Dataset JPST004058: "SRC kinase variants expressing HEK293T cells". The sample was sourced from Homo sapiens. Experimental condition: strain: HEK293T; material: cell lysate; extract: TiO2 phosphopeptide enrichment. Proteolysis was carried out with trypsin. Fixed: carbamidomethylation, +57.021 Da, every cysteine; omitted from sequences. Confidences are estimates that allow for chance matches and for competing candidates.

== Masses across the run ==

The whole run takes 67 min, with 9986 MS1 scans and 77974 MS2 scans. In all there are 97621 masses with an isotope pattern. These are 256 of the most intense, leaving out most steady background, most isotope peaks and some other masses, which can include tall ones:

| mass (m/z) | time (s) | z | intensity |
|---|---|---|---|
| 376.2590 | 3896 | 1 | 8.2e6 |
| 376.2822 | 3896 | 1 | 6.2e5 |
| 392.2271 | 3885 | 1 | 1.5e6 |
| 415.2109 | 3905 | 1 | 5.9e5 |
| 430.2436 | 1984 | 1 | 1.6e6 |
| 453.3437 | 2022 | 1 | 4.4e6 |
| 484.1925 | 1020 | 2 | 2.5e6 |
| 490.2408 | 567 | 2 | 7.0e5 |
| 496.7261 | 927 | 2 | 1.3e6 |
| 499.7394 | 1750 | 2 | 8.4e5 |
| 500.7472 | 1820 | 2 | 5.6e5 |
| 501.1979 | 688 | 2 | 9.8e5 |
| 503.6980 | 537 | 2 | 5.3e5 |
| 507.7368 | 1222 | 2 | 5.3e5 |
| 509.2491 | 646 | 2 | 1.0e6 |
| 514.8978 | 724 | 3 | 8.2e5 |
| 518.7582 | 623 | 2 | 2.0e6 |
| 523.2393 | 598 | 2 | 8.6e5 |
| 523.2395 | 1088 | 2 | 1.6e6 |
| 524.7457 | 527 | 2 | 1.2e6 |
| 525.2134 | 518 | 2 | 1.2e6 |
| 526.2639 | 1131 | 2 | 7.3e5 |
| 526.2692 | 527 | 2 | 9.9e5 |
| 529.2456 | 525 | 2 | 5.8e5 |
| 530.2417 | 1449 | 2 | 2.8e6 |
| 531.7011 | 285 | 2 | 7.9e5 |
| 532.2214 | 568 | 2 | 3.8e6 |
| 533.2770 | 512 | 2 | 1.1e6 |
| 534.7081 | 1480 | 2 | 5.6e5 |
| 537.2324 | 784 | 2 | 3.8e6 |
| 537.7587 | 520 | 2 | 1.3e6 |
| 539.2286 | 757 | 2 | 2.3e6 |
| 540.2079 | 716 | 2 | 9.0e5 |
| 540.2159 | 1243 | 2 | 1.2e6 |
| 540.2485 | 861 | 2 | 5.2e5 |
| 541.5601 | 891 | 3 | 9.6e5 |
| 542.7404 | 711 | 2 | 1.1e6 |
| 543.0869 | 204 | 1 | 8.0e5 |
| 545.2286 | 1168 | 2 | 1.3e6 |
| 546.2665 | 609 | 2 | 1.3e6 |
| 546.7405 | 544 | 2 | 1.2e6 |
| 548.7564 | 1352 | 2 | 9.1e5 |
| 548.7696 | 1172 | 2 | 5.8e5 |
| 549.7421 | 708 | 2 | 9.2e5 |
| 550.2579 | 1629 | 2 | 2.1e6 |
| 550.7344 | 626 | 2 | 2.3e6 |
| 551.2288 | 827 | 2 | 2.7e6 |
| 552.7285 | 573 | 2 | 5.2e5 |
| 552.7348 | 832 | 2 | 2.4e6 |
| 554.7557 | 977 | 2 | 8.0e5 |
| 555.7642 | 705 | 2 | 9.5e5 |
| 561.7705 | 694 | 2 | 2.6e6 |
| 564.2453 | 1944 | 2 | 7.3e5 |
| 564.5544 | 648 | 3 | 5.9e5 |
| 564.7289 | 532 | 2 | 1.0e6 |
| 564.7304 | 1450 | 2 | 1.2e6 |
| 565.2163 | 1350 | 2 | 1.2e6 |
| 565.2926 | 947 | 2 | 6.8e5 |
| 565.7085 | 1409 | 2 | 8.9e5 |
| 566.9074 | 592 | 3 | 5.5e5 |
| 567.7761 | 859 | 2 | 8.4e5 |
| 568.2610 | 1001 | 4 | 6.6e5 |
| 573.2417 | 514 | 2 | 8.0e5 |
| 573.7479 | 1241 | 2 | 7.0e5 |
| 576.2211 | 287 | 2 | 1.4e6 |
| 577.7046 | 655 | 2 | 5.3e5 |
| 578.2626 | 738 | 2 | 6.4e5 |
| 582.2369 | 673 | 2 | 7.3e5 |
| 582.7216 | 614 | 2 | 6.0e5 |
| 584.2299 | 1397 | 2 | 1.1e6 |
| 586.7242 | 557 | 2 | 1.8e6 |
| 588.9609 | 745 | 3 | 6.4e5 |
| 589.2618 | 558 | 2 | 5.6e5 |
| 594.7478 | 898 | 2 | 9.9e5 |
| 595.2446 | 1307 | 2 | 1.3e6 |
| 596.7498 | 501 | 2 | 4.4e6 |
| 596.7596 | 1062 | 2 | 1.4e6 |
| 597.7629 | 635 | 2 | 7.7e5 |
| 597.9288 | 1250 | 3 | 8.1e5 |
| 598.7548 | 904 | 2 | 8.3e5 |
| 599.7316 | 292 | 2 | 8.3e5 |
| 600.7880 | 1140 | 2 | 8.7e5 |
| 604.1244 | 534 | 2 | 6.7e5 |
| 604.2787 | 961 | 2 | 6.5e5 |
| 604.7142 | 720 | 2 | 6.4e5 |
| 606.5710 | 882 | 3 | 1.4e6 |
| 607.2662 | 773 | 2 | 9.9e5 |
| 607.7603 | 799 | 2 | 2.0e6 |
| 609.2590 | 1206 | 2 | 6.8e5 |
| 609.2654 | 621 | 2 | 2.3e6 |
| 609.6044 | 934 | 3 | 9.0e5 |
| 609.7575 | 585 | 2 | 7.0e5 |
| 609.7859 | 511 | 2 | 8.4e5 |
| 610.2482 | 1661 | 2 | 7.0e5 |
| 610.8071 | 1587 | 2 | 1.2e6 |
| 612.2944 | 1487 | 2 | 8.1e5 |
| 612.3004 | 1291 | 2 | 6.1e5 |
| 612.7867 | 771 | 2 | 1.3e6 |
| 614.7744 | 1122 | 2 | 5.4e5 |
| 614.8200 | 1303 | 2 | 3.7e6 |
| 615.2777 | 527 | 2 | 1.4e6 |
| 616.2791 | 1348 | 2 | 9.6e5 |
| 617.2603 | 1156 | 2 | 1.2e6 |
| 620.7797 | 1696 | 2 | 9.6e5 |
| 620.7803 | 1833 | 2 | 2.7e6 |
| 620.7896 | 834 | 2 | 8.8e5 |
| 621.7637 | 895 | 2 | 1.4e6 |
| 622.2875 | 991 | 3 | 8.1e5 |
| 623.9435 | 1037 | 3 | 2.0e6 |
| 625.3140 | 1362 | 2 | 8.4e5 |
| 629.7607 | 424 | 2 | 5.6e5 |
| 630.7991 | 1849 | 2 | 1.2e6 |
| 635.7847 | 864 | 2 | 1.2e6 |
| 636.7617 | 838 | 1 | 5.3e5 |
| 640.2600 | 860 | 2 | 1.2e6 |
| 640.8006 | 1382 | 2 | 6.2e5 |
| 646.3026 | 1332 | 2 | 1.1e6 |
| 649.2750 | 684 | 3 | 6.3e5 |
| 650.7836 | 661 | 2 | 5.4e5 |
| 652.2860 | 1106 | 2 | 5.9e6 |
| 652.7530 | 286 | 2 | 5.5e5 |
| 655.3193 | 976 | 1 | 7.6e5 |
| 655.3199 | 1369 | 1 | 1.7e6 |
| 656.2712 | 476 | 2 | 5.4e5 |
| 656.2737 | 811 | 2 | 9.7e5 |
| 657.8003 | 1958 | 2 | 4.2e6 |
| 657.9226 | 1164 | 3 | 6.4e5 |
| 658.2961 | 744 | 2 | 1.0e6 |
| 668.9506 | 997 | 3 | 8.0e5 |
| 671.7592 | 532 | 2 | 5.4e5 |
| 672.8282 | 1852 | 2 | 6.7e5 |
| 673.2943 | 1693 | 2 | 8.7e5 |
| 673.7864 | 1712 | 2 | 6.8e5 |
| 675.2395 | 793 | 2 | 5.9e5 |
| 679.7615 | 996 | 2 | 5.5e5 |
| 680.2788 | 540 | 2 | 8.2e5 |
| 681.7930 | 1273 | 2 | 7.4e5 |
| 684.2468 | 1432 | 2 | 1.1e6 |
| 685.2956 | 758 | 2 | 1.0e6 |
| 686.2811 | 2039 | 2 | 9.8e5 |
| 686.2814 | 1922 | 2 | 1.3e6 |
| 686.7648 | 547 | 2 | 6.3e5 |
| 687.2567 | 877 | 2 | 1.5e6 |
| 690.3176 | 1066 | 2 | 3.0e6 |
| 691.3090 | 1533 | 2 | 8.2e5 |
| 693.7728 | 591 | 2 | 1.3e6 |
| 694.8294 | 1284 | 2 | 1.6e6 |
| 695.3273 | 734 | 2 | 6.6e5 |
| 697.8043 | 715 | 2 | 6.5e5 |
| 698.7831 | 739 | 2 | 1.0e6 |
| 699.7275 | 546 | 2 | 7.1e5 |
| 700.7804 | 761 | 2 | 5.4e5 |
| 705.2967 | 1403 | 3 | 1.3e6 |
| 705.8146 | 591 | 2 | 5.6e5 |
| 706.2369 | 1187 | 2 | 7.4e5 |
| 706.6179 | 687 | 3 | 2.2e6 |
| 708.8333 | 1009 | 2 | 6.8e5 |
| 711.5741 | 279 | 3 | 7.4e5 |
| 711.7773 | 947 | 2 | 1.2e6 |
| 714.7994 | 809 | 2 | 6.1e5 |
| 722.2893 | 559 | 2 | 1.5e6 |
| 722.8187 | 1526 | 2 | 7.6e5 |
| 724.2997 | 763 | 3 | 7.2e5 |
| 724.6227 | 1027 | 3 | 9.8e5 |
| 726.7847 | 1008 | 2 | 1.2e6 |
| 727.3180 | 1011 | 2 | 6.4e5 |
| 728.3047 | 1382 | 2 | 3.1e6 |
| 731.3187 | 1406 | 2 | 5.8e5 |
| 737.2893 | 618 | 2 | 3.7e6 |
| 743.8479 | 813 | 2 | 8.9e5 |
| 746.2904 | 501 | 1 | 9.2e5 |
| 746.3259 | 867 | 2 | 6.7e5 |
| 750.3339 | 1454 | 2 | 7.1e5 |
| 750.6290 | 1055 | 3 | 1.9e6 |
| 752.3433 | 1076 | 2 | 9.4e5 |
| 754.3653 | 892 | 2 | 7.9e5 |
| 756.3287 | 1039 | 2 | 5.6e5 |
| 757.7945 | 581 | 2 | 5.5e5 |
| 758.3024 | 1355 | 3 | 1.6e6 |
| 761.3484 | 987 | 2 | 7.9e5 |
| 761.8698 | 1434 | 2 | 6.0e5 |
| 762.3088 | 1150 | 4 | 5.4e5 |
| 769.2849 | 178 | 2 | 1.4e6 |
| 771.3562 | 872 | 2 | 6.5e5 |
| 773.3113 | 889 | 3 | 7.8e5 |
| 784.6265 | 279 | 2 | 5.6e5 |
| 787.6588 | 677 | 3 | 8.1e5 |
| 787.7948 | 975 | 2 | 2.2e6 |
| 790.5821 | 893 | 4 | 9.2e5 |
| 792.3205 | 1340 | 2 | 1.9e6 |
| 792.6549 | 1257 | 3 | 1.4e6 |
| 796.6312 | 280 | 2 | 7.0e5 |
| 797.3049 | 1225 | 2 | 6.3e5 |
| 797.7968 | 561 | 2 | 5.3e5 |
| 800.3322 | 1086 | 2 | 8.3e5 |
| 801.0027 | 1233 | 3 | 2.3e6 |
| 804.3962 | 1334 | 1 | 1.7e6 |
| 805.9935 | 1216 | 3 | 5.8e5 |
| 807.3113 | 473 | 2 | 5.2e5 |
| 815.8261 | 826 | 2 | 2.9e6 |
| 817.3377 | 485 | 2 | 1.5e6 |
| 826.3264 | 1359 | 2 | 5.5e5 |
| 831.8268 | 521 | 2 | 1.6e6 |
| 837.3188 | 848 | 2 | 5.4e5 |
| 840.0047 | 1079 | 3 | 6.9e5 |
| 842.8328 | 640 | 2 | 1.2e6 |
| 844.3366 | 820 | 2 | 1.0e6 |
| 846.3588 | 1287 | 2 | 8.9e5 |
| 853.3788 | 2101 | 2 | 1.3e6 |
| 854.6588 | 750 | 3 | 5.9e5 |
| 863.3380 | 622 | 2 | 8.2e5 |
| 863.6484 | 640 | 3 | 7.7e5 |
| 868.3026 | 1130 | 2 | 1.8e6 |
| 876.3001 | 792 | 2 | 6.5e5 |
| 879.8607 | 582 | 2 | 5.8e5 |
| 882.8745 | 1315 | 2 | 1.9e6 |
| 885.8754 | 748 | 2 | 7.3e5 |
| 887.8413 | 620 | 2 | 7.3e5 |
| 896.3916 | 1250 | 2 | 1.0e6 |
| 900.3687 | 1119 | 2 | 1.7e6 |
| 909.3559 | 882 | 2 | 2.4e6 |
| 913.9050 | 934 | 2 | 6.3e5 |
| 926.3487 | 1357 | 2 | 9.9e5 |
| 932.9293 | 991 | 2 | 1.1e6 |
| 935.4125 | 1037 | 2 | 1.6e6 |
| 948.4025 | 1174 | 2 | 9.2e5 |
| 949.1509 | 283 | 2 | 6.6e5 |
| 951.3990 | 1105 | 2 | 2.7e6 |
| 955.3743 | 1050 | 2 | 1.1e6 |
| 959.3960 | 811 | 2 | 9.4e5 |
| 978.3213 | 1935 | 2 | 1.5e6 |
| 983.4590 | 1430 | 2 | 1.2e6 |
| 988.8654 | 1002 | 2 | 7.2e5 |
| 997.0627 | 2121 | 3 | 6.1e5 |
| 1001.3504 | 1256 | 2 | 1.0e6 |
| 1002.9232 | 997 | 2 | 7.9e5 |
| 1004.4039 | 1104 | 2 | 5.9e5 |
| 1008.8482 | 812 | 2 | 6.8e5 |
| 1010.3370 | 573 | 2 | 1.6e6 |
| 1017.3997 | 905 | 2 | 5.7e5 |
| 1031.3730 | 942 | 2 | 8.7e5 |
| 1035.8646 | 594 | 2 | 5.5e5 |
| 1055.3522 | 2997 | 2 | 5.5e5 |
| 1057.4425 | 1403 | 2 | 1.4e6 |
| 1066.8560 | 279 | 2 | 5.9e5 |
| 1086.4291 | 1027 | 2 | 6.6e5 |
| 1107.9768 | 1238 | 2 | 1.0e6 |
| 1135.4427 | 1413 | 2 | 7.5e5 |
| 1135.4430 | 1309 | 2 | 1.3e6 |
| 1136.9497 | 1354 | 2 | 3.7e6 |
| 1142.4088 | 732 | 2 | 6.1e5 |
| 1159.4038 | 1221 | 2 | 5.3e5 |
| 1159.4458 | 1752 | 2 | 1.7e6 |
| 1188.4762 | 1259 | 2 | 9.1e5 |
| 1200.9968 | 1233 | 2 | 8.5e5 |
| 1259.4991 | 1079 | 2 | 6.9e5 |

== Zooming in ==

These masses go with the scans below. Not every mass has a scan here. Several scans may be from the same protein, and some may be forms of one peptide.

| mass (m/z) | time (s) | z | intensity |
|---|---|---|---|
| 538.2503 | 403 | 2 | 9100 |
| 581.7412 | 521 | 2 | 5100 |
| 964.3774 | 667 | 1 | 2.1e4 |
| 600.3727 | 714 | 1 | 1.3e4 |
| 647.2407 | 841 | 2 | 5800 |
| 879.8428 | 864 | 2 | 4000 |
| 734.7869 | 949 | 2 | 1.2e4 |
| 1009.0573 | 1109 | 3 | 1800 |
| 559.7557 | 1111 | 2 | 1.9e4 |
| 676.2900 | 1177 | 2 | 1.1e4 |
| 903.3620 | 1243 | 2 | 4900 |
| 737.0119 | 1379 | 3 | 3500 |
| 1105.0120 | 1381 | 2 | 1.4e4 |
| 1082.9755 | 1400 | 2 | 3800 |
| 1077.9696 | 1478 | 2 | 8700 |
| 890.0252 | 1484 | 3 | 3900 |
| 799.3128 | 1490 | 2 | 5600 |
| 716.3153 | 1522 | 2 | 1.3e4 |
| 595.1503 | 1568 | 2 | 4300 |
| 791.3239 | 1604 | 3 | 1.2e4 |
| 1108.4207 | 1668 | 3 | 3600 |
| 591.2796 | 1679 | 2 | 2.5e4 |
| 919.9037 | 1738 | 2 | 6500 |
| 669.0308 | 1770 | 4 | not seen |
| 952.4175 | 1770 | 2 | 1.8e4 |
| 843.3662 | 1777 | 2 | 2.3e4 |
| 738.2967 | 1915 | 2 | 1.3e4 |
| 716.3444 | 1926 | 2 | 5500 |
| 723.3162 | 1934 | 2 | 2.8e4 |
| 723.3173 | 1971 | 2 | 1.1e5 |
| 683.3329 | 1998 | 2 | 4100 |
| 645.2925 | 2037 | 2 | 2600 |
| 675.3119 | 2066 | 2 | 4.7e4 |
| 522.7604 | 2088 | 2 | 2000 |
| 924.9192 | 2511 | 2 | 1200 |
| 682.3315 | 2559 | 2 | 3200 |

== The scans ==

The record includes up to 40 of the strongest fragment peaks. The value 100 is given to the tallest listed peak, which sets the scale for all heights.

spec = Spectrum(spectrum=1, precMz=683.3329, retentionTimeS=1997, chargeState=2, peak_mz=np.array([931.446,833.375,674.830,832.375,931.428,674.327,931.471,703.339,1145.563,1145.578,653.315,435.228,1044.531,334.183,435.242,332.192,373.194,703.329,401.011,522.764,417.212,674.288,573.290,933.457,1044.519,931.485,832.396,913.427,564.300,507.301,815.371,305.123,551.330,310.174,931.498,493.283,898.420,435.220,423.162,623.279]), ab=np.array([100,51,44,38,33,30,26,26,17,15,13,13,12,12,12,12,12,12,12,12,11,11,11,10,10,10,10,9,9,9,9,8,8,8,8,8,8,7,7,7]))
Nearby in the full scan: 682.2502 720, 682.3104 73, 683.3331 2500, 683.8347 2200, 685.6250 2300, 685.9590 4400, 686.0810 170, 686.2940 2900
Call: GYTLVEYETYK
Conf.: very strong
Alternative assignments: nothing close
From: RNA-binding protein 8A (RBM8A, Q9Y5S9)
Fragment matches:
  310.17 y2
  417.21 b4-H2O
  435.22 b4
  522.76 y8^2+
  573.29 y9^2+
  674.33 p-H2O^2+
  674.83 p-NH3^2+
  703.33 y5
  832.38 y6
  913.43 y7-H2O
  931.45 y7
  1044.52 y8
  1145.58 y9

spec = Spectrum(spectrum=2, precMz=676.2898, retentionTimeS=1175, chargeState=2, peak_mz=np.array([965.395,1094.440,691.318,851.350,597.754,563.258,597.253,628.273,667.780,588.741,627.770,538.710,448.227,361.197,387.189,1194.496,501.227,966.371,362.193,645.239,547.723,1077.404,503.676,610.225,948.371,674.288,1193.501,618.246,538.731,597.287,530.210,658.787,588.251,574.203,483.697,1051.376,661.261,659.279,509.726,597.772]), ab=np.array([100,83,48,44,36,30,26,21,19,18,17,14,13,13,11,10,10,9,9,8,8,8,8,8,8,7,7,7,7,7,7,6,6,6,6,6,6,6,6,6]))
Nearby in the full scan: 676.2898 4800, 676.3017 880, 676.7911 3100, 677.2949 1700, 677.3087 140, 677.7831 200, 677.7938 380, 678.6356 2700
Call: SAVENCQDSWR
Conf.: very strong
Alternative assignments: nothing close
From: 6-phosphogluconate dehydrogenase, decarboxylating (PGD, P52209)
Fragment matches:
  361.20 y2
  387.19 b4
  448.23 y3
  501.23 b5
  538.71 y8-H2O^2+
  547.72 y8^2+
  563.26 y4
  588.25 y9-H2O^2+
  588.74 y9-NH3^2+
  597.25 y9^2+
  597.75 y9^2+ isotope
  661.26 b6
  667.78 p-NH3^2+
  674.29 y5-NH3
  691.32 y5
  851.35 y6
  948.37 y7-NH3
  965.40 y7
  1077.40 y8-NH3
  1094.44 y8
  1193.50 y9
  1194.50 y9 isotope

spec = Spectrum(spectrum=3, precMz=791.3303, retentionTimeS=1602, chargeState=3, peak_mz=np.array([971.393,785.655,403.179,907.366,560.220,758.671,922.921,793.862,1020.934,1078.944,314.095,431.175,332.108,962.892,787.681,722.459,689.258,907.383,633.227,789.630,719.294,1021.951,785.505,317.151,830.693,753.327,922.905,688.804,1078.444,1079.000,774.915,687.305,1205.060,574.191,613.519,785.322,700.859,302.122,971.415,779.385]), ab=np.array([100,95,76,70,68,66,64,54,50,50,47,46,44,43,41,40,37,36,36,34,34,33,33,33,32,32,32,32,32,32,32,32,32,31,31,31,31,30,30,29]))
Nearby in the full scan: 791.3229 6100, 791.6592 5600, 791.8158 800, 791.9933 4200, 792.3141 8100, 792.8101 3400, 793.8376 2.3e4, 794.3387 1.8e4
Call: DTDVEEGSEVEDERPAWNS(ph)K
Conf.: moderate
Alternative assignments: DTDVEEGS(ph)EVEDERPAWNSK, very weak
The fragments leave the site open.
From: Sodium-dependent neutral amino acid transporter B(0)AT2 (SLC6A15, Q9H2J7)
Fragment matches for the first candidate:
  314.10 b3-H2O
  332.11 b3
  403.18 a4
  431.18 b4
  560.22 b5
  689.26 b6
  719.29 y18^3+
  758.67 p-H3PO4^3+
  785.32 p-H2O^3+
  785.66 p-NH3^3+
  962.89 y16-NH3^2+
  971.39 y16^2+
  1020.93 y17^2+
  1078.44 y18^2+
  1078.94 y18^2+ isotope

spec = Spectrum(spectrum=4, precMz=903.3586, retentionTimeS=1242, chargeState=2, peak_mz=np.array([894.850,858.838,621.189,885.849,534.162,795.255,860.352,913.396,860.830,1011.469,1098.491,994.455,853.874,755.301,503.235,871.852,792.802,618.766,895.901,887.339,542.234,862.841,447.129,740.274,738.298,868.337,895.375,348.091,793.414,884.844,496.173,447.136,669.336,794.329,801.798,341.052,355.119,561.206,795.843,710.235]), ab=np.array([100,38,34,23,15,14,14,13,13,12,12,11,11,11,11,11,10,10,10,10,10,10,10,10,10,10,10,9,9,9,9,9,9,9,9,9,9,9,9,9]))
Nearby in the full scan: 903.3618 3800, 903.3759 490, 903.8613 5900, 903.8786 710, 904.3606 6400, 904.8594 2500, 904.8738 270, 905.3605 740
Call: TNWTGHGGTVSSSSY(ph)NA
Conf.: moderate
Alternative assignments: nothing close
From: 6-phosphogluconate dehydrogenase, decarboxylating (PGD, P52209), if the peptide is right
Fragment matches:
  447.13 y3
  534.16 y4
  542.23 b5-H2O
  621.19 y5
  792.80 b15-H2O^2+
  794.33 b8-NH3
  795.26 y7
  858.84 b16^2+
  894.85 p-NH3^2+
  895.38 b9-NH3
  994.46 b10-NH3
  1011.47 b10
  1098.49 b11

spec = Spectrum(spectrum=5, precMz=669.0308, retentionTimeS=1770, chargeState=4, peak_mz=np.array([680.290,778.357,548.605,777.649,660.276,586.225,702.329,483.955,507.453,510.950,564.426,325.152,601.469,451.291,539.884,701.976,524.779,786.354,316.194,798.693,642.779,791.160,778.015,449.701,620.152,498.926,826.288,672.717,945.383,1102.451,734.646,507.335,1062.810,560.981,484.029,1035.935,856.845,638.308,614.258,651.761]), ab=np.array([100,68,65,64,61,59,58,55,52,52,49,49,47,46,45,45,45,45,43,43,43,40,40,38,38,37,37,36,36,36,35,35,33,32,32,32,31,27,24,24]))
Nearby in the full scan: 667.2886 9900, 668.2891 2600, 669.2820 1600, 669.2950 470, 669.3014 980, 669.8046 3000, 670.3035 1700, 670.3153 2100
Call: no reliable match

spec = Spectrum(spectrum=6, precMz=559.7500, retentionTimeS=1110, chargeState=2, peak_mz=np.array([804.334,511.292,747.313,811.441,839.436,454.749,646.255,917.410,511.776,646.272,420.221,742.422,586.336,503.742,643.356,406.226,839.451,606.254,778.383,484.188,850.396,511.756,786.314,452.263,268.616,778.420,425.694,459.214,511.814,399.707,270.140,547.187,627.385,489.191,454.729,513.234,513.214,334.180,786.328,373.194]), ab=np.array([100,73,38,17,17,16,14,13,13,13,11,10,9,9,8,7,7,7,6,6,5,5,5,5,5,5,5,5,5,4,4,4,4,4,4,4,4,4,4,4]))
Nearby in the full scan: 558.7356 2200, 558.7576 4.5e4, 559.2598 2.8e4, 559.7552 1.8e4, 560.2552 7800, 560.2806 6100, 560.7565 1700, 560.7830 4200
Call: SNIGTVY(ph)ER
Conf.: very strong
Alternative assignments: nothing close
From: MAP kinase-activating death domain protein (MADD, Q8WXG6)
Fragment matches:
  459.21 y7^2+
  547.19 y3
  646.26 y4
  747.31 y5
  786.31 y6-H2O
  804.33 y6
  917.41 y7

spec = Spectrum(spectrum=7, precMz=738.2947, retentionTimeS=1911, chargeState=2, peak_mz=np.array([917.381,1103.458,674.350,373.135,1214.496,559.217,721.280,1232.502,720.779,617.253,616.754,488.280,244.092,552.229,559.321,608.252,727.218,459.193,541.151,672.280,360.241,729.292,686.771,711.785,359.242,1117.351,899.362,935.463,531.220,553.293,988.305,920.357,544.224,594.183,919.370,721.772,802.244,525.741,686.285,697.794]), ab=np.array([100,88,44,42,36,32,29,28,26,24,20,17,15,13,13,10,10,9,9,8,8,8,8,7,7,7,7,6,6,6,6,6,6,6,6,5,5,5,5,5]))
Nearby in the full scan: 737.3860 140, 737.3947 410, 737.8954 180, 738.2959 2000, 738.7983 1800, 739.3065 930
Call: DQEWY(ph)DAEIAR
Conf.: very strong
Alternative assignments: nothing close
From: Coiled-coil domain-containing protein 50 (CCDC50, Q8IVM0)
Fragment matches:
  244.09 b2
  359.24 y3
  373.14 b3
  459.19 y7^2+
  488.28 y4
  531.22 a4
  552.23 y8^2+
  559.22 b4
  559.32 y5
  616.75 y9^2+
  617.25 y9^2+ isotope
  674.35 y6
  729.29 p-H2O^2+
  802.24 b5
  899.36 y7-H2O
  917.38 y7
  988.31 b7
  1103.46 y8
  1117.35 b8
  1214.50 y9-H2O
  1232.50 y9

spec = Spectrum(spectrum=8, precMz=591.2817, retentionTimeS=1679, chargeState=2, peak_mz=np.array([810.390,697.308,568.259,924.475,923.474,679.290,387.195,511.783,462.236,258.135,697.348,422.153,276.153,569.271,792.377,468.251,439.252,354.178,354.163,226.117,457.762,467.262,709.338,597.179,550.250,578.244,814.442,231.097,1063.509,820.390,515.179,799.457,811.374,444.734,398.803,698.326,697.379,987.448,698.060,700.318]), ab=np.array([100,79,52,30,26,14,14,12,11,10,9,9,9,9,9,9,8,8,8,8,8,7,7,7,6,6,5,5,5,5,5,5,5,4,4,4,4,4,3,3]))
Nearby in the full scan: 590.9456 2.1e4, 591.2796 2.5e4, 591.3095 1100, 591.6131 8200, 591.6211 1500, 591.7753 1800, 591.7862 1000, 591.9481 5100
Call: EELLEYEEK
Conf.: very strong
Alternative assignments: nothing close
From: Ubiquitin carboxyl-terminal hydrolase 5 (USP5, P45974)
Fragment matches:
  231.10 a2
  276.15 y2
  354.16 b3-H2O
  387.20 y3-H2O
  422.15 internal EYE
  462.24 y7^2+
  550.25 y4-H2O
  568.26 y4
  679.29 y5-H2O
  697.31 y5
  792.38 y6-H2O
  810.39 y6
  923.47 y7
  924.48 y7 isotope

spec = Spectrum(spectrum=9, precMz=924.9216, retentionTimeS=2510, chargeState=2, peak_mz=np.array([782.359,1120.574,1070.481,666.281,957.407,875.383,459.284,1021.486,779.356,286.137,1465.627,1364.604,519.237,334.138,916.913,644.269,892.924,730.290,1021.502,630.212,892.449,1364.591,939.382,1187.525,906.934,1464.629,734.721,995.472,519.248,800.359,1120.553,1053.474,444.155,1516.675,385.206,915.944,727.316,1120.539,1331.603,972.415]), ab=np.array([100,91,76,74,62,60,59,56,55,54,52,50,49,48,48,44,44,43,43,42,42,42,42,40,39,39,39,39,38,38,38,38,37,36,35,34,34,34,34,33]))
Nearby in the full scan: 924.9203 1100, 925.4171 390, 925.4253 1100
Call: VGEVTY(ph)VELLM(ox)DAEGK
Conf.: moderate
Alternative assignments: VGEVT(ph)YVELLM(ox)DAEGK, very weak
The fragments leave the site open.
From: Heterogeneous nuclear ribonucleoprotein M (HNRNPM, P52272)
Fragment matches for the first candidate:
  286.14 b3
  385.21 b4
  444.16 internal VTY(ph)
  519.24 y5
  666.28 y6
  779.36 y7
  782.36 y13^2+
  875.38 y15^2+
  892.45 y8
  892.92 p-CH4SO^2+
  939.38 b8-H2O
  957.41 b8
  1021.49 y9
  1070.48 b9
  1120.55 y10
  1464.63 y12
  1465.63 y12 isotope
  1516.68 b13

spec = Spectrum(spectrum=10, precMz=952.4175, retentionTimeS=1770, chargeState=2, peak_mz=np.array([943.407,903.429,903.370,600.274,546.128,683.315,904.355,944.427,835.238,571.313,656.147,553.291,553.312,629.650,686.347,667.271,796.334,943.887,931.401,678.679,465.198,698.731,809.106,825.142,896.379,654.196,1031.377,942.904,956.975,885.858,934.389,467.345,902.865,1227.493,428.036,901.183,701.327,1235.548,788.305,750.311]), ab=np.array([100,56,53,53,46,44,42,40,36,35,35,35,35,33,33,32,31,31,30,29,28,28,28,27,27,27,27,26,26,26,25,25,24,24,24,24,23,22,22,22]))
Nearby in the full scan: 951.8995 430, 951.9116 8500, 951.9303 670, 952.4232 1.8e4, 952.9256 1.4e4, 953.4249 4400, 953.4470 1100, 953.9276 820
Call: VDGGLQMGS(ph)ERMEMRK
Conf.: weak
Alternative assignments: nothing close
From: Isoform 5 of Regulator of G-protein signaling 20 (RGS20, O76081-6), if the peptide is right
Fragment matches:
  683.32 b7-H2O
  701.33 b7
  902.87 y15^2+
  903.43 p-H3PO4^2+
  943.41 p-H2O^2+
  943.89 p-NH3^2+

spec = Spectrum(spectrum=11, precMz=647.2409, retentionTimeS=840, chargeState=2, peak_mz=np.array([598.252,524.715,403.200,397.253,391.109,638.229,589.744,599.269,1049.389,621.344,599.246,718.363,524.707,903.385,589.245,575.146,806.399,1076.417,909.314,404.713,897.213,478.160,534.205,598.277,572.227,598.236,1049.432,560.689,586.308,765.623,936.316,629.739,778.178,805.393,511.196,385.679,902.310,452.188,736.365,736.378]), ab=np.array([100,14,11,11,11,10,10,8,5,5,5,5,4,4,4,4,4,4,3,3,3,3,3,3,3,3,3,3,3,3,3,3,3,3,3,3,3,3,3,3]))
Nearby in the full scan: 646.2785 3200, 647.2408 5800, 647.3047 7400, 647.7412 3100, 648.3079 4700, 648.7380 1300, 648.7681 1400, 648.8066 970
Call: FY(ph)S(ph)DSHHLK
Conf.: very strong
Alternative assignments: nothing close
From: PHD finger protein 3 (PHF3, Q92576)
Fragment matches:
  391.11 b2
  397.25 y3
  403.20 y7-H3PO4^2+
  452.19 y7^2+
  524.72 y8-H3PO4^2+
  575.15 b4-H3PO4
  598.25 p-H3PO4^2+
  621.34 y5
  638.23 p-H2O^2+
  718.36 y6-H2O
  736.38 y6
  805.39 y7-H3PO4
  897.21 b6
  903.39 y7
  936.32 b7-H3PO4
  1049.39 b8-H3PO4

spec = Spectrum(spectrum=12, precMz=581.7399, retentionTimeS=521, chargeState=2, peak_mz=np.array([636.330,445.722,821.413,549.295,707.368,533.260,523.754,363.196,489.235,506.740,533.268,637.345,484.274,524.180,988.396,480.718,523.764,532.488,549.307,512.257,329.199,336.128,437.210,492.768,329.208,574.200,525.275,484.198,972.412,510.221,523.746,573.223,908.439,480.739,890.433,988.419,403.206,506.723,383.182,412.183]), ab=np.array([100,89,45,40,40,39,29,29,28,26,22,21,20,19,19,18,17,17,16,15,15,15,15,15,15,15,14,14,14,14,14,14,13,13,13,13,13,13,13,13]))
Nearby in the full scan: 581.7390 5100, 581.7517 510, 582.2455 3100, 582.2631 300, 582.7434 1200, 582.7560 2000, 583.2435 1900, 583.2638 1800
Call: SSS(ph)NASSVSTR
Conf.: weak
Alternative assignments: SS(ph)SNASSVSTR, very weak; S(ph)SSNASSVSTR, very weak
The fragments leave the site open.
From: Forkhead box protein O4 (FOXO4, P98177)
Fragment matches for the first candidate:
  363.20 y3
  445.72 y9-H3PO4^2+
  489.24 y10-H3PO4^2+
  549.30 y5
  573.22 p-NH3^2+
  636.33 y6
  707.37 y7
  821.41 y8
  890.43 y9-H3PO4
  988.42 y9

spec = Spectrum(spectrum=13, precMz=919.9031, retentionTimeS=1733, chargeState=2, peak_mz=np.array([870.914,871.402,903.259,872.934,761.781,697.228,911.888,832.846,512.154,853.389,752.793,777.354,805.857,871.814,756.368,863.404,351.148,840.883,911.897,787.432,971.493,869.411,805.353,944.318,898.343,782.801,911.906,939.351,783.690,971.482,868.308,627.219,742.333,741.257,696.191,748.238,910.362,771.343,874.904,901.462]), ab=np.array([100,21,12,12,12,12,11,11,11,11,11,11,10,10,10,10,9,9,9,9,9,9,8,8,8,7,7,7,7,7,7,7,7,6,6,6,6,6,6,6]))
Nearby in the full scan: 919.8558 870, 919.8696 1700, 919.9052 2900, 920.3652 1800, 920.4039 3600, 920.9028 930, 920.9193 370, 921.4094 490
Call: T(ph)ESNQEVANPEHYIK
Conf.: weak
Alternative assignments: TES(ph)NQEVANPEHYIK, very weak
The fragments leave the site open.
From: Eukaryotic translation initiation factor 4E (EIF4E, P06730), if the peptide is right
Fragment matches for the first candidate:
  756.37 y13-NH3^2+
  868.31 b7
  870.91 p-H3PO4^2+
  939.35 b8
  971.49 y8

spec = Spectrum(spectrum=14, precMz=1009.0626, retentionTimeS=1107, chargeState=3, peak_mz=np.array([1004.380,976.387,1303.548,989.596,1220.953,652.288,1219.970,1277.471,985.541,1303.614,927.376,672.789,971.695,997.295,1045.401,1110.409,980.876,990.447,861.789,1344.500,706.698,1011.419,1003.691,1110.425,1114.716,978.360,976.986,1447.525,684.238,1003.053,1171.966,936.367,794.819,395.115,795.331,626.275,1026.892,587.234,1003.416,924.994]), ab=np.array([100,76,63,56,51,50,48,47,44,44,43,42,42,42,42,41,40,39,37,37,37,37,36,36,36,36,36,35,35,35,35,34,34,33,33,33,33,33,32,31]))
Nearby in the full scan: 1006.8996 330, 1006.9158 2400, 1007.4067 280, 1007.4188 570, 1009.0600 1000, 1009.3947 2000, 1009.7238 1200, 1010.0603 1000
Call: LGGDEDGYEEEEDENSRQS(ph)DNTEAEK
Conf.: weak
Alternative assignments: LGGDEDGYEEEEDENSRQSDNT(ph)EAEK, very weak; LGGDEDGYEEEEDENS(ph)RQSDNTEAEK, very weak
The fragments leave the site open.
From: Isoform 2 of SAP30-binding protein (SAP30BP, Q9UHR5-2)
Fragment matches for the first candidate:
  587.23 b6
  672.79 y11^2+
  936.37 b9
  976.39 p-H3PO4^3+
  980.88 y16^2+
  1003.05 p-H2O^3+
  1003.42 y9-H3PO4
  1026.89 b18^2+
  1045.40 y17^2+
  1110.41 b19^2+
  1219.97 y20^2+
  1277.47 y21^2+
  1447.53 y25-H2O^2+

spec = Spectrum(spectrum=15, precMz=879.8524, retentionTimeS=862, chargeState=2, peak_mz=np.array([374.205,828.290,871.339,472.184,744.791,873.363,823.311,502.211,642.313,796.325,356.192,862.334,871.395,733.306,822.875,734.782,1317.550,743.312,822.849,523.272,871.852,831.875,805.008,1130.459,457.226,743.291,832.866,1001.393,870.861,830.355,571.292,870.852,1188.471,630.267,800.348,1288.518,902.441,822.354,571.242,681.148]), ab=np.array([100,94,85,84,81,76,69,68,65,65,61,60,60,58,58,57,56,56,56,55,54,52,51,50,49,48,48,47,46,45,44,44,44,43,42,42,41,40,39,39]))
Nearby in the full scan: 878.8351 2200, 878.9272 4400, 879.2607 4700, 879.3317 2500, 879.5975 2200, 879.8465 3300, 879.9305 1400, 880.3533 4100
Call: LCNNQEENDAVSS(ph)AK
Conf.: weak
Alternative assignments: LCNNQEENDAVS(ph)SAK, weak
The fragments leave the site open.
From: UPF0489 protein C5orf22 (C5orf22, Q49AR2)
Fragment matches for the first candidate:
  374.21 y4-H3PO4
  472.18 y4
  502.21 b4
  571.24 y5
  630.27 b5
  734.78 y13-NH3^2+
  743.29 y13^2+
  823.31 y14^2+
  870.85 p-H2O^2+
  871.34 y8
  1188.47 b10

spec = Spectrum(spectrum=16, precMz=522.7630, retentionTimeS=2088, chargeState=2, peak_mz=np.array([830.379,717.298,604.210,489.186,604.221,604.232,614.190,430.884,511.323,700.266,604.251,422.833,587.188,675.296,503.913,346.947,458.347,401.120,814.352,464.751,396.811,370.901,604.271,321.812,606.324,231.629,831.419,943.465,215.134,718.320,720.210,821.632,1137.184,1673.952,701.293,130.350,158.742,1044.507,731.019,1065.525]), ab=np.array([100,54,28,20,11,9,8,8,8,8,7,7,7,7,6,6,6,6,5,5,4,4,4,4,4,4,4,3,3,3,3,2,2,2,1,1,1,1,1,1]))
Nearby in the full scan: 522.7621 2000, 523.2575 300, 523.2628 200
Call: TLLLDAY(ph)R
Conf.: very strong
Alternative assignments: nothing close
From: Calcineurin-binding protein cabin-1 (CABIN1, Q9Y6J0)
Fragment matches:
  401.12 y2-NH3
  489.19 y3
  587.19 y4-NH3
  604.21 y4
  700.27 y5-NH3
  717.30 y5
  830.38 y6
  943.47 y7
  1044.51 p

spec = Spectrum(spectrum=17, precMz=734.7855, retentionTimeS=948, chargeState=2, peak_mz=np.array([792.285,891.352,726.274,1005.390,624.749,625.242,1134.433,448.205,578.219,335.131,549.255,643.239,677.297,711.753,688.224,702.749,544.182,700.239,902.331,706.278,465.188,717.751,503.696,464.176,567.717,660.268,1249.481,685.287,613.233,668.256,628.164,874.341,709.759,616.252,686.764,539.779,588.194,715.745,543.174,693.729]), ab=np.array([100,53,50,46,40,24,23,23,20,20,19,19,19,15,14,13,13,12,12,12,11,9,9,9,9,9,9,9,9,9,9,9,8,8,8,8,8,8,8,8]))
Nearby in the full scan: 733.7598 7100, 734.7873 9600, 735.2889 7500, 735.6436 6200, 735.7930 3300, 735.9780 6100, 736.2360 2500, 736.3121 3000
Call: GYNENVY(ph)TEDGK
Conf.: very strong
Alternative assignments: nothing close
From: Mediator of RNA polymerase II transcription subunit 27 (MED27, Q6P2C8)
Fragment matches:
  335.13 b3
  448.21 y4
  464.18 b4
  549.26 y5
  567.72 y9^2+
  578.22 b5
  624.75 y10^2+
  660.27 b6-NH3
  677.30 b6
  706.28 y11^2+
  726.27 p-NH3^2+
  792.29 y6
  891.35 y7
  1005.39 y8
  1134.43 y9

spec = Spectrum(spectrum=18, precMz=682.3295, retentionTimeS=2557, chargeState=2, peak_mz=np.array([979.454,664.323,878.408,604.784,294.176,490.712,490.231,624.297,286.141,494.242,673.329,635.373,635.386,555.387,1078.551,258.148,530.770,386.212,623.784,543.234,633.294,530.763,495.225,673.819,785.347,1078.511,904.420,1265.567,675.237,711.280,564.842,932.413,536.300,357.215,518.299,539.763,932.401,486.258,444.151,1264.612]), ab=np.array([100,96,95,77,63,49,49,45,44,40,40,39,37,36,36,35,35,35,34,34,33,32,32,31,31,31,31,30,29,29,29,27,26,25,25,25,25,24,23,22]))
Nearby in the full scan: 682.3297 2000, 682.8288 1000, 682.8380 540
Call: VGEVTY(ph)VELFK
Conf.: very strong
Alternative assignments: nothing close
From: Myelin expression factor 2 (MYEF2, Q9P2K5)
Fragment matches:
  258.15 a3
  286.14 b3
  294.18 y2
  444.15 internal VTY(ph)
  486.26 b5
  490.23 y7^2+
  518.30 y4-H2O
  530.76 y8-H2O^2+
  536.30 y4
  539.76 y8^2+
  623.78 y10-H2O^2+
  635.37 y5
  673.33 p-H2O^2+
  673.82 p-NH3^2+
  711.28 b6-H2O
  878.41 y6
  979.45 y7
  1078.51 y8

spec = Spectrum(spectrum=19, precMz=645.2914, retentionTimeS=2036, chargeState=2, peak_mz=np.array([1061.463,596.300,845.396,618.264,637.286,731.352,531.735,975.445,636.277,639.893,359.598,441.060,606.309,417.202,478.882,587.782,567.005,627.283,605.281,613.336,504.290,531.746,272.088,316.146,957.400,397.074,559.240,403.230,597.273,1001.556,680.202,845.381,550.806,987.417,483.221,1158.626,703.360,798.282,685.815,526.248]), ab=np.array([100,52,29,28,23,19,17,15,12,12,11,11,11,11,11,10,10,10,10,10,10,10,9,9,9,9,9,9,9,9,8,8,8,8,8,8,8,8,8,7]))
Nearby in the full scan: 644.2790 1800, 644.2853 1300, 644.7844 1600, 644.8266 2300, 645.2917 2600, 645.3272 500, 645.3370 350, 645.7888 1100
Call: DISENLY(ph)SLR
Conf.: very strong
Alternative assignments: nothing close
From: Bifunctional 3'-5' exonuclease/ATP-dependent helicase WRN (WRN, Q14191)
Fragment matches:
  316.15 b3
  559.24 b5
  587.78 y9^2+
  596.30 p-H3PO4^2+
  618.26 y4
  636.28 p-H2O^2+
  731.35 y5
  845.40 y6
  957.40 y7-NH3
  1061.46 y8

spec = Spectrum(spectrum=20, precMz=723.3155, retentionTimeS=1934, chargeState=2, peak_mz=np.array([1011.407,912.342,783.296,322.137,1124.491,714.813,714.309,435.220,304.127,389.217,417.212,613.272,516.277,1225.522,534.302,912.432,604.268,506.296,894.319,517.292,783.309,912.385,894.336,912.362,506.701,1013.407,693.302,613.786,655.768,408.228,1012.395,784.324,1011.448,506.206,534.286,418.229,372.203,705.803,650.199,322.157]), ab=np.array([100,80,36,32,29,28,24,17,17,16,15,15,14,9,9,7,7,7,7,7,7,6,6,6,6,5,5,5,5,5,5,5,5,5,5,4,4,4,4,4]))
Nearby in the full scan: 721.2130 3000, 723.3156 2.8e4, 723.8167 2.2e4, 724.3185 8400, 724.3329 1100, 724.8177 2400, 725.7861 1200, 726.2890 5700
Relative to scan 1, this peptide measures about 79.97 Da heavier. Shared peaks include that scan's b4. Moved by the same mass: that scan's y5 to 783.30, y6 to 912.34, y7 to 1011.41, y8 to 1124.49, y9 to 1225.52.
Call: GYTLVEY(ph)ETYK
Conf.: moderate
Alternative assignments: GYTLVEYETY(ph)K, very weak
The fragments leave the site open.
From: RNA-binding protein 8A (RBM8A, Q9Y5S9)
Fragment matches for the first candidate:
  304.13 b3-H2O
  322.14 b3
  417.21 b4-H2O
  435.22 b4
  506.21 y7^2+
  506.30 a5
  516.28 b5-H2O
  534.29 b5
  604.27 y9-H2O^2+
  613.27 y9^2+
  714.31 p-H2O^2+
  714.81 p-NH3^2+
  783.30 y5
  894.34 y6-H2O
  912.34 y6
  1011.41 y7
  1124.49 y8
  1225.52 y9

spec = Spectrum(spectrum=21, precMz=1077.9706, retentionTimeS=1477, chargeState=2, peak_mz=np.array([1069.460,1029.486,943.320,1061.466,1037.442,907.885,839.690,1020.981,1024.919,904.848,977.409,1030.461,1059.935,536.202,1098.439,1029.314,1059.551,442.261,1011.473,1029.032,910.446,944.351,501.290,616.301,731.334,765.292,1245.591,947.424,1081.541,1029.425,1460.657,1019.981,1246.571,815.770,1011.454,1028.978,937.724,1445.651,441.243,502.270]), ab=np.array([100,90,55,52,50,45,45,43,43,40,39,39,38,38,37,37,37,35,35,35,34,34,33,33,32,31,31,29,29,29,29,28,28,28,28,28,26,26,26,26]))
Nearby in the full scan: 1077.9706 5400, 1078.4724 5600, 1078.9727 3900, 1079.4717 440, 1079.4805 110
Call: NQVVS(ph)STNGELNTDDPTAGR
Conf.: weak
Alternative assignments: NQVVSS(ph)TNGELNTDDPTAGR, very weak; NQVVSSTNGELNT(ph)DDPTAGR, very weak
The fragments leave the site open.
From: Isoform 3 of Casein kinase I isoform gamma-3 (CSNK1G3, Q9Y6M4-3) (or a close relative)
Fragment matches for the first candidate:
  441.24 b4
  616.30 y6
  731.33 y7
  1028.98 p-H3PO4^2+
  1069.46 p-NH3^2+
  1245.59 y12
  1460.66 y14

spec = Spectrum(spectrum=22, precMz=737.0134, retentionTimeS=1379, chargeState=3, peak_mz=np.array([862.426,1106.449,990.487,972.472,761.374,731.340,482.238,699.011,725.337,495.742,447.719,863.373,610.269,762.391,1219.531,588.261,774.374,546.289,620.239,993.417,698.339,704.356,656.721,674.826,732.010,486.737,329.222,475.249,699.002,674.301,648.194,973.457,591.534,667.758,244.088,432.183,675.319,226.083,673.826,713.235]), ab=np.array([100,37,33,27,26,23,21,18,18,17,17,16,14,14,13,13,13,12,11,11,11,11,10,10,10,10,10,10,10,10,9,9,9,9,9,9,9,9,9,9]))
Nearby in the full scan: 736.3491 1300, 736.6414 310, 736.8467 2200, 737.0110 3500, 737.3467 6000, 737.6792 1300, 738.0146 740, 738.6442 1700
Call: VAQNS(ph)PSVENIQTSQAEQAK
Conf.: strong
Alternative assignments: VAQNSPS(ph)VENIQTSQAEQAK, very weak
The fragments leave the site open.
From: PHD finger protein 3 (PHF3, Q92576)
Fragment matches for the first candidate:
  475.25 y4
  482.24 b5-H3PO4
  486.74 y9-H2O^2+
  495.74 y9^2+
  546.29 y5
  673.83 y12^2+
  704.36 p-H3PO4^3+
  731.34 p-NH3^3+
  761.37 y7
  862.43 y8
  863.37 b8
  972.47 y9-H2O
  973.46 y9-NH3
  990.49 y9
  1106.45 b10
  1219.53 b11

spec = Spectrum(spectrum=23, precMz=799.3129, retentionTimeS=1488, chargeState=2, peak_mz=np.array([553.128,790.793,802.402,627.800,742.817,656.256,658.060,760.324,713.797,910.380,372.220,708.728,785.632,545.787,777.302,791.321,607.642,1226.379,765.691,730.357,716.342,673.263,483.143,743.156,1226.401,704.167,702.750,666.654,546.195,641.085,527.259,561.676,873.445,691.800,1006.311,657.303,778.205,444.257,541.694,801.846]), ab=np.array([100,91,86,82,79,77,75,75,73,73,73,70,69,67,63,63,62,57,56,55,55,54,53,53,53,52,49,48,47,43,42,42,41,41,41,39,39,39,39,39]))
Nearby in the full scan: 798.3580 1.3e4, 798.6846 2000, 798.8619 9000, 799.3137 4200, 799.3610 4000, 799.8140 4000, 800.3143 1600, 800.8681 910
Call: TY(ph)HAY(ph)PDFAPQK
Conf.: very weak
Alternative assignments: T(ph)YHAY(ph)PDFAPQK, very weak; T(ph)Y(ph)HAYPDFAPQK, very weak
The fragments leave the site open.
From: Zinc fingers and homeoboxes protein 2 (ZHX2, Q9Y6X8), if the peptide is right
Fragment matches for the first candidate:
  372.22 y3
  778.21 b5-H2O
  790.79 p-NH3^2+
  802.40 y7
  1226.40 b9

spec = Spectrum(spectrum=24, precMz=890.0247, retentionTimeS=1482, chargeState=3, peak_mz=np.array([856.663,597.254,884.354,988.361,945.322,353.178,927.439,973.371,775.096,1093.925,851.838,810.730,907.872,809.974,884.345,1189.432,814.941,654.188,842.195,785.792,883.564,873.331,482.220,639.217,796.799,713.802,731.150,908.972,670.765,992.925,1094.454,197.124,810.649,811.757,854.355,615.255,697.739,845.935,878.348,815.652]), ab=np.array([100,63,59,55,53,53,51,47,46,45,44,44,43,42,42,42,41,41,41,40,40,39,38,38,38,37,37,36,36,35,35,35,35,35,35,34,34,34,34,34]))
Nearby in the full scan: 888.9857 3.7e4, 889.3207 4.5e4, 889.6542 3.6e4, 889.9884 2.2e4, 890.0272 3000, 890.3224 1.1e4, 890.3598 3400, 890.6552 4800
Call: (pyro)-QLQEDQENNLQDNQTSNSS(ph)PCR
Conf.: very weak
Alternative assignments: (pyro)-QLQEDQENNLQDNQTS(ph)NSSPCR, very weak; (pyro)-QLQEDQENNLQDNQTSNS(ph)SPCR, very weak
The fragments leave the site open.
From: PHD finger protein 3 (PHF3, Q92576), if the peptide is right
Fragment matches for the first candidate:
  353.18 b3
  482.22 b4
  597.25 b5
  854.36 b7
  884.35 p-NH3^3+
  907.87 y15^2+
  988.36 y8
  1093.93 y18^2+

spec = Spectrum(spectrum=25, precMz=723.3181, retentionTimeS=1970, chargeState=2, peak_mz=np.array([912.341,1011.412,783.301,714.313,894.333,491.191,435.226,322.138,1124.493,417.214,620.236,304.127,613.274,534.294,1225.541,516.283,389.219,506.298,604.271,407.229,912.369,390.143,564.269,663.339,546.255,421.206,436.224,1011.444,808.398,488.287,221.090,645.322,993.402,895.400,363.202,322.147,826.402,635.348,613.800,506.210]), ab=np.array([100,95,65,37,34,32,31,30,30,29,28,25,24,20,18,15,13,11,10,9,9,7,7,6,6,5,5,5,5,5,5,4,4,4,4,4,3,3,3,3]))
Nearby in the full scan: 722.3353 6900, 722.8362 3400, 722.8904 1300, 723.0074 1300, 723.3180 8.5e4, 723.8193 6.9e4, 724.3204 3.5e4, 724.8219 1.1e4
Compared with scan 1, this peptide measures about 79.97 Da heavier. Recurring here: scan 1's b4. Moved by the same mass: scan 1's y2 to 390.14, y5 to 783.30, y6 to 912.34, y7 to 1011.41, y8 to 1124.49.
Call: GYTLVEYETY(ph)K
Conf.: very strong
Alternative assignments: nothing close
From: RNA-binding protein 8A (RBM8A, Q9Y5S9)
Fragment matches:
  221.09 b2
  304.13 b3-H2O
  322.14 b3
  390.14 y2
  407.23 a4
  417.21 b4-H2O
  435.23 b4
  491.19 y3
  506.21 y7^2+
  506.30 a5
  516.28 b5-H2O
  534.29 b5
  604.27 y9-H2O^2+
  613.27 y9^2+
  620.24 y4
  645.32 b6-H2O
  663.34 b6
  714.31 p-H2O^2+
  783.30 y5
  808.40 b7-H2O
  826.40 b7
  894.33 y6-H2O
  912.34 y6
  993.40 y7-H2O
  1011.41 y7
  1124.49 y8
  1225.54 y9

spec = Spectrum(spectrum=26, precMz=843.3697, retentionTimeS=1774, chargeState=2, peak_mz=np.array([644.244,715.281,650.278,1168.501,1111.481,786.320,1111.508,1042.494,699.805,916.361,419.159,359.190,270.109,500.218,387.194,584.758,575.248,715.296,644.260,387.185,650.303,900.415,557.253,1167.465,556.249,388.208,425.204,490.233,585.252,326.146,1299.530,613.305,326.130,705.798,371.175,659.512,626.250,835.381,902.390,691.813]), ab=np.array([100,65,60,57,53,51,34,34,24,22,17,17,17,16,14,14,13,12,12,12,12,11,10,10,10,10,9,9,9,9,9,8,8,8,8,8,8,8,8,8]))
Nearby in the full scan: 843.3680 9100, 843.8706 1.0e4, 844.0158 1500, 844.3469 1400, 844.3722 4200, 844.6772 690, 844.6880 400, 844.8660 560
Call: ASEVMGPVEAAPEY(ph)R
Conf.: very strong
Alternative assignments: nothing close
From: U4/U6 small nuclear ribonucleoprotein Prp31 (PRPF31, Q8WWY3)
Fragment matches:
  270.11 b3-H2O
  359.19 a4
  387.19 b4
  500.22 b5-H2O
  556.25 y9^2+
  575.25 b6
  584.76 y10^2+
  644.24 y4
  650.28 y11^2+
  699.81 y12^2+
  715.28 y5
  786.32 y6
  900.42 b9
  1042.49 b11
  1111.48 y9
  1168.50 y10
  1299.53 y11

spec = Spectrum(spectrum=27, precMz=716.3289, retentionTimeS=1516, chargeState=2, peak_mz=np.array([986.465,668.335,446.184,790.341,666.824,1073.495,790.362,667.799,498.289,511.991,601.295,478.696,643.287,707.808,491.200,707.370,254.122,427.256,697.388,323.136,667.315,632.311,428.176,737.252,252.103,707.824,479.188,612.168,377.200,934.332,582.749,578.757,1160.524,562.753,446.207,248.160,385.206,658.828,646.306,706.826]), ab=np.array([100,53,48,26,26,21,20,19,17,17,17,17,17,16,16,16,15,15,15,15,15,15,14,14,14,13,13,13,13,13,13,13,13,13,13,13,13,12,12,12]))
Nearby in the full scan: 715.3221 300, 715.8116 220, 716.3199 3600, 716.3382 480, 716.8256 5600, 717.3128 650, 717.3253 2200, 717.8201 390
Call: PSSSSPVAY(ph)VETK
Conf.: strong
Alternative assignments: nothing close
Fragment matches:
  248.16 y2
  377.20 y3
  428.18 b5-H2O
  446.18 b5
  667.80 y12^2+
  707.81 p-NH3^2+
  790.34 y6
  986.47 y8
  1073.50 y9
  1160.52 y10

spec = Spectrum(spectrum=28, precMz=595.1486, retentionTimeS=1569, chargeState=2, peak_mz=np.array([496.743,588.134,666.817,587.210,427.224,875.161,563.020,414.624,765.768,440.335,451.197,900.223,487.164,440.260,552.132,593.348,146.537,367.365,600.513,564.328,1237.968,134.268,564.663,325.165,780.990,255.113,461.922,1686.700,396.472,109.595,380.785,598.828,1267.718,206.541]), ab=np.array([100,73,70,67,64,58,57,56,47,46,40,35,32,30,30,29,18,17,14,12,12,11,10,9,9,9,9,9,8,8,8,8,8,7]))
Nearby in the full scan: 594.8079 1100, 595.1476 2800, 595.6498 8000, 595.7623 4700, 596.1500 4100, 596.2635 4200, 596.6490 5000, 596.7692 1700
Call: no reliable match

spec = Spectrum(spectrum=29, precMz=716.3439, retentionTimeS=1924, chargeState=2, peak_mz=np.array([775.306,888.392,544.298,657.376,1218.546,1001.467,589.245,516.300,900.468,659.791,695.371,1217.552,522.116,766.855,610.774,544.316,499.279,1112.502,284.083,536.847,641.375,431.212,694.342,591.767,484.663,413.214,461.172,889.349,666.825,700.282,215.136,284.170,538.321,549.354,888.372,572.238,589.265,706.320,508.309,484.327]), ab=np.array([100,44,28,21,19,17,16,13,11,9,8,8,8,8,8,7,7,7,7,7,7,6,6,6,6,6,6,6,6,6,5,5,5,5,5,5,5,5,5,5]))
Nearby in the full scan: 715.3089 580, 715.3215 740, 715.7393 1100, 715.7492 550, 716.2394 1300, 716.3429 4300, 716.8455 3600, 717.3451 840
Call: LTSELLGEGAY(ph)AK
Conf.: very strong
Alternative assignments: nothing close
From: MAP kinase-interacting serine/threonine-protein kinase 1 (MKNK1, Q9BUB5)
Fragment matches:
  215.14 b2
  431.21 b4
  461.17 y3
  516.30 a5
  544.30 b5
  589.25 y5
  657.38 b6
  659.79 y12^2+
  700.28 y6-H2O
  775.31 y7
  888.39 y8
  900.47 b9
  1001.47 y9
  1112.50 y10-H2O
  1217.55 y11

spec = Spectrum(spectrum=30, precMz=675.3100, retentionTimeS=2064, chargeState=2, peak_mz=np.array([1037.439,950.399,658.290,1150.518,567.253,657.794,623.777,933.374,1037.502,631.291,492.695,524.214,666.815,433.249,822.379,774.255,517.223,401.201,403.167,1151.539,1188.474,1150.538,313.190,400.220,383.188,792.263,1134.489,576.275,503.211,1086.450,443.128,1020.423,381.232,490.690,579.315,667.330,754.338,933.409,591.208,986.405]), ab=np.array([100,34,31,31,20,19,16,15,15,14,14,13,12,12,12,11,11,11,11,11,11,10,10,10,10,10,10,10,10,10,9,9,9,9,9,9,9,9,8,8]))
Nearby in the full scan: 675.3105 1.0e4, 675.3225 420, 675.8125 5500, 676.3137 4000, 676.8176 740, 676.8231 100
Call: AQLSQY(ph)FDAVK
Conf.: strong
Alternative assignments: nothing close
From: WW domain-binding protein 11 (WBP11, Q9Y2W2)
Fragment matches:
  313.19 b3
  383.19 b4-NH3
  400.22 b4
  403.17 y6-NH3^2+
  567.25 y9-NH3^2+
  579.32 y5
  933.37 y7-NH3
  950.40 y7
  1020.42 y8-NH3
  1037.44 y8
  1150.52 y9

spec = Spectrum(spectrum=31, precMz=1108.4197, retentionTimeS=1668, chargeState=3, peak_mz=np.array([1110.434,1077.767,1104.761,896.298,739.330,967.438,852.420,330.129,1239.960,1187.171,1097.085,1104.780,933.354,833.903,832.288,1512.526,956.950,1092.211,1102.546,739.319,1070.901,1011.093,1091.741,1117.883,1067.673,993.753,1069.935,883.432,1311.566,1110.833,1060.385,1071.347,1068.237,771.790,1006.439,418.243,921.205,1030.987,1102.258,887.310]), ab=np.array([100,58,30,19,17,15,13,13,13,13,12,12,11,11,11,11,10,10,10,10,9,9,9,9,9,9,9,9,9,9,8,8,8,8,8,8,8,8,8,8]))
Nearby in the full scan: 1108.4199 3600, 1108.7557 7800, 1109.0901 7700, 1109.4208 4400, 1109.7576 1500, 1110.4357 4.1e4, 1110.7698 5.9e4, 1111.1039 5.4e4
Call: DLGHPVEEEDELESGDQEDEDDES(ph)EDPGK
Conf.: weak
Alternative assignments: nothing close
From: General vesicular transport factor p115 (USO1, O60763), if the peptide is right
Fragment matches:
  1006.44 b9
  1071.35 y9
  1110.43 y20-H3PO4^2+

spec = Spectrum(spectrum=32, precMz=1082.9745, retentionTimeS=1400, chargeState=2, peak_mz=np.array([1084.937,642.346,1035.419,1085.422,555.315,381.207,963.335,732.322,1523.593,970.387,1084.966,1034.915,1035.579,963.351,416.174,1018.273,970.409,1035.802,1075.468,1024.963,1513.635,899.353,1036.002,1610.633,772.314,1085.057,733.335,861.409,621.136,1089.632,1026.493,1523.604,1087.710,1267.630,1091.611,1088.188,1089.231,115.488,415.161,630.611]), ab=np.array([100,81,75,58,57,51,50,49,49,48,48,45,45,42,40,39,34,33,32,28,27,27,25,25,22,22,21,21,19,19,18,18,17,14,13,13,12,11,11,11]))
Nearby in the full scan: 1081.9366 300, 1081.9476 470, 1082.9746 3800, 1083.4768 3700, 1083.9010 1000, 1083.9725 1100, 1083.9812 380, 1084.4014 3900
Call: LIAGAESPQPASGSS(ph)PSEEDR
Conf.: weak
Alternative assignments: LIAGAESPQPASGS(ph)SPSEEDR, very weak; LIAGAESPQPAS(ph)GSSPSEEDR, very weak
The fragments leave the site open.
From: Protein kinase C epsilon type (PRKCE, Q02156), if the peptide is right
Fragment matches for the first candidate:
  555.32 b6
  642.35 b7
  732.32 y6
  1523.60 y14
  1610.63 y15

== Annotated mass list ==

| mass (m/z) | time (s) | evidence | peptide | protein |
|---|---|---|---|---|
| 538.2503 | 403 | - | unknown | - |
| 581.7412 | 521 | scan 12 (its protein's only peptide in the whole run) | SSS(ph)NASSVSTR (site uncertain) | FOXO4 (rests on one peptide) |
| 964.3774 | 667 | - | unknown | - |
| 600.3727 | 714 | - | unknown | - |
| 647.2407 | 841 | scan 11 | FY(ph)S(ph)DSHHLK | PHF3 |
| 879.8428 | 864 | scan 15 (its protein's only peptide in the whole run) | LCNNQEENDAVSS(ph)AK (site uncertain) | C5orf22 (rests on one peptide) |
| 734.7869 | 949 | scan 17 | GYNENVY(ph)TEDGK | MED27 |
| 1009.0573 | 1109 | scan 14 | LGGDEDGYEEEEDENSRQS(ph)DNTEAEK (site uncertain) | SAP30BP |
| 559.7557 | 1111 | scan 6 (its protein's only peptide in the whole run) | SNIGTVY(ph)ER | MADD (rests on one peptide) |
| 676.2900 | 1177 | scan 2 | SAVENCQDSWR | PGD |
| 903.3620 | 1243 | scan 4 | TNWTGHGGTVSSSSY(ph)NA (uncertain) | PGD, if the peptide is right |
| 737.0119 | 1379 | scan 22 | VAQNS(ph)PSVENIQTSQAEQAK (site uncertain) | PHF3 |
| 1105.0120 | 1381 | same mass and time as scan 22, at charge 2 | VAQNS(ph)PSVENIQTSQAEQAK (site uncertain) | PHF3 |
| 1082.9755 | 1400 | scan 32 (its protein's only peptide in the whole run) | LIAGAESPQPASGSS(ph)PSEEDR (only a guess) | PRKCE, if the peptide is right (rests on one peptide) |
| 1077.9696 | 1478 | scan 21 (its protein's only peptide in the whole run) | NQVVS(ph)STNGELNTDDPTAGR (site uncertain) | CSNK1G3 (or a close relative) (rests on one peptide) |
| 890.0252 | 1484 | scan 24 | (pyro)-QLQEDQENNLQDNQTSNSS(ph)PCR (only a guess) | PHF3, if the peptide is right |
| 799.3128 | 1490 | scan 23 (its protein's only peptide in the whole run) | TY(ph)HAY(ph)PDFAPQK (only a guess) | ZHX2, if the peptide is right (rests on one peptide) |
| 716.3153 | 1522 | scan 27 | PSSSSPVAY(ph)VETK | - |
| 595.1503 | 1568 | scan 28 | unknown | - |
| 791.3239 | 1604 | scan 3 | DTDVEEGSEVEDERPAWNS(ph)K (site uncertain) | SLC6A15 |
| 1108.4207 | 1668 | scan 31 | DLGHPVEEEDELESGDQEDEDDES(ph)EDPGK (uncertain) | USO1, if the peptide is right |
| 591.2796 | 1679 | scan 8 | EELLEYEEK | USP5 |
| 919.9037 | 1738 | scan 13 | T(ph)ESNQEVANPEHYIK (only a guess) | EIF4E, if the peptide is right |
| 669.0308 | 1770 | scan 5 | unknown | - |
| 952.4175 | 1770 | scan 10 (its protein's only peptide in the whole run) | VDGGLQMGS(ph)ERMEMRK (uncertain) | RGS20, if the peptide is right (rests on one peptide) |
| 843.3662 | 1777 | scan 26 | ASEVMGPVEAAPEY(ph)R | PRPF31 |
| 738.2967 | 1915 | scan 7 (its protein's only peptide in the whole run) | DQEWY(ph)DAEIAR | CCDC50 (rests on one peptide) |
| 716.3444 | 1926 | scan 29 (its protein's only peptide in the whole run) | LTSELLGEGAY(ph)AK | MKNK1 (rests on one peptide) |
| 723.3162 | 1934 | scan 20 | GYTLVEY(ph)ETYK (site uncertain) | RBM8A |
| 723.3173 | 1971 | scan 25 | GYTLVEYETY(ph)K | RBM8A |
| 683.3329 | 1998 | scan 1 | GYTLVEYETYK | RBM8A |
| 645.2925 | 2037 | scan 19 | DISENLY(ph)SLR | WRN |
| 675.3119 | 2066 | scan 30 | AQLSQY(ph)FDAVK | WBP11 |
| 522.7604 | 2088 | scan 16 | TLLLDAY(ph)R | CABIN1 |
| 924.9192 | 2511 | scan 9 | VGEVTY(ph)VELLM(ox)DAEGK (site uncertain) | HNRNPM |
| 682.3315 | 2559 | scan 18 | VGEVTY(ph)VELFK | MYEF2 |

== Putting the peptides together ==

- Scans 11 and 22: 2 peptides of PHD finger protein 3 (PHF3, Q92576). These scans cover residues 1718-1737 and 1923-1931 of its 2039 residues. Scan 24 may belong here too.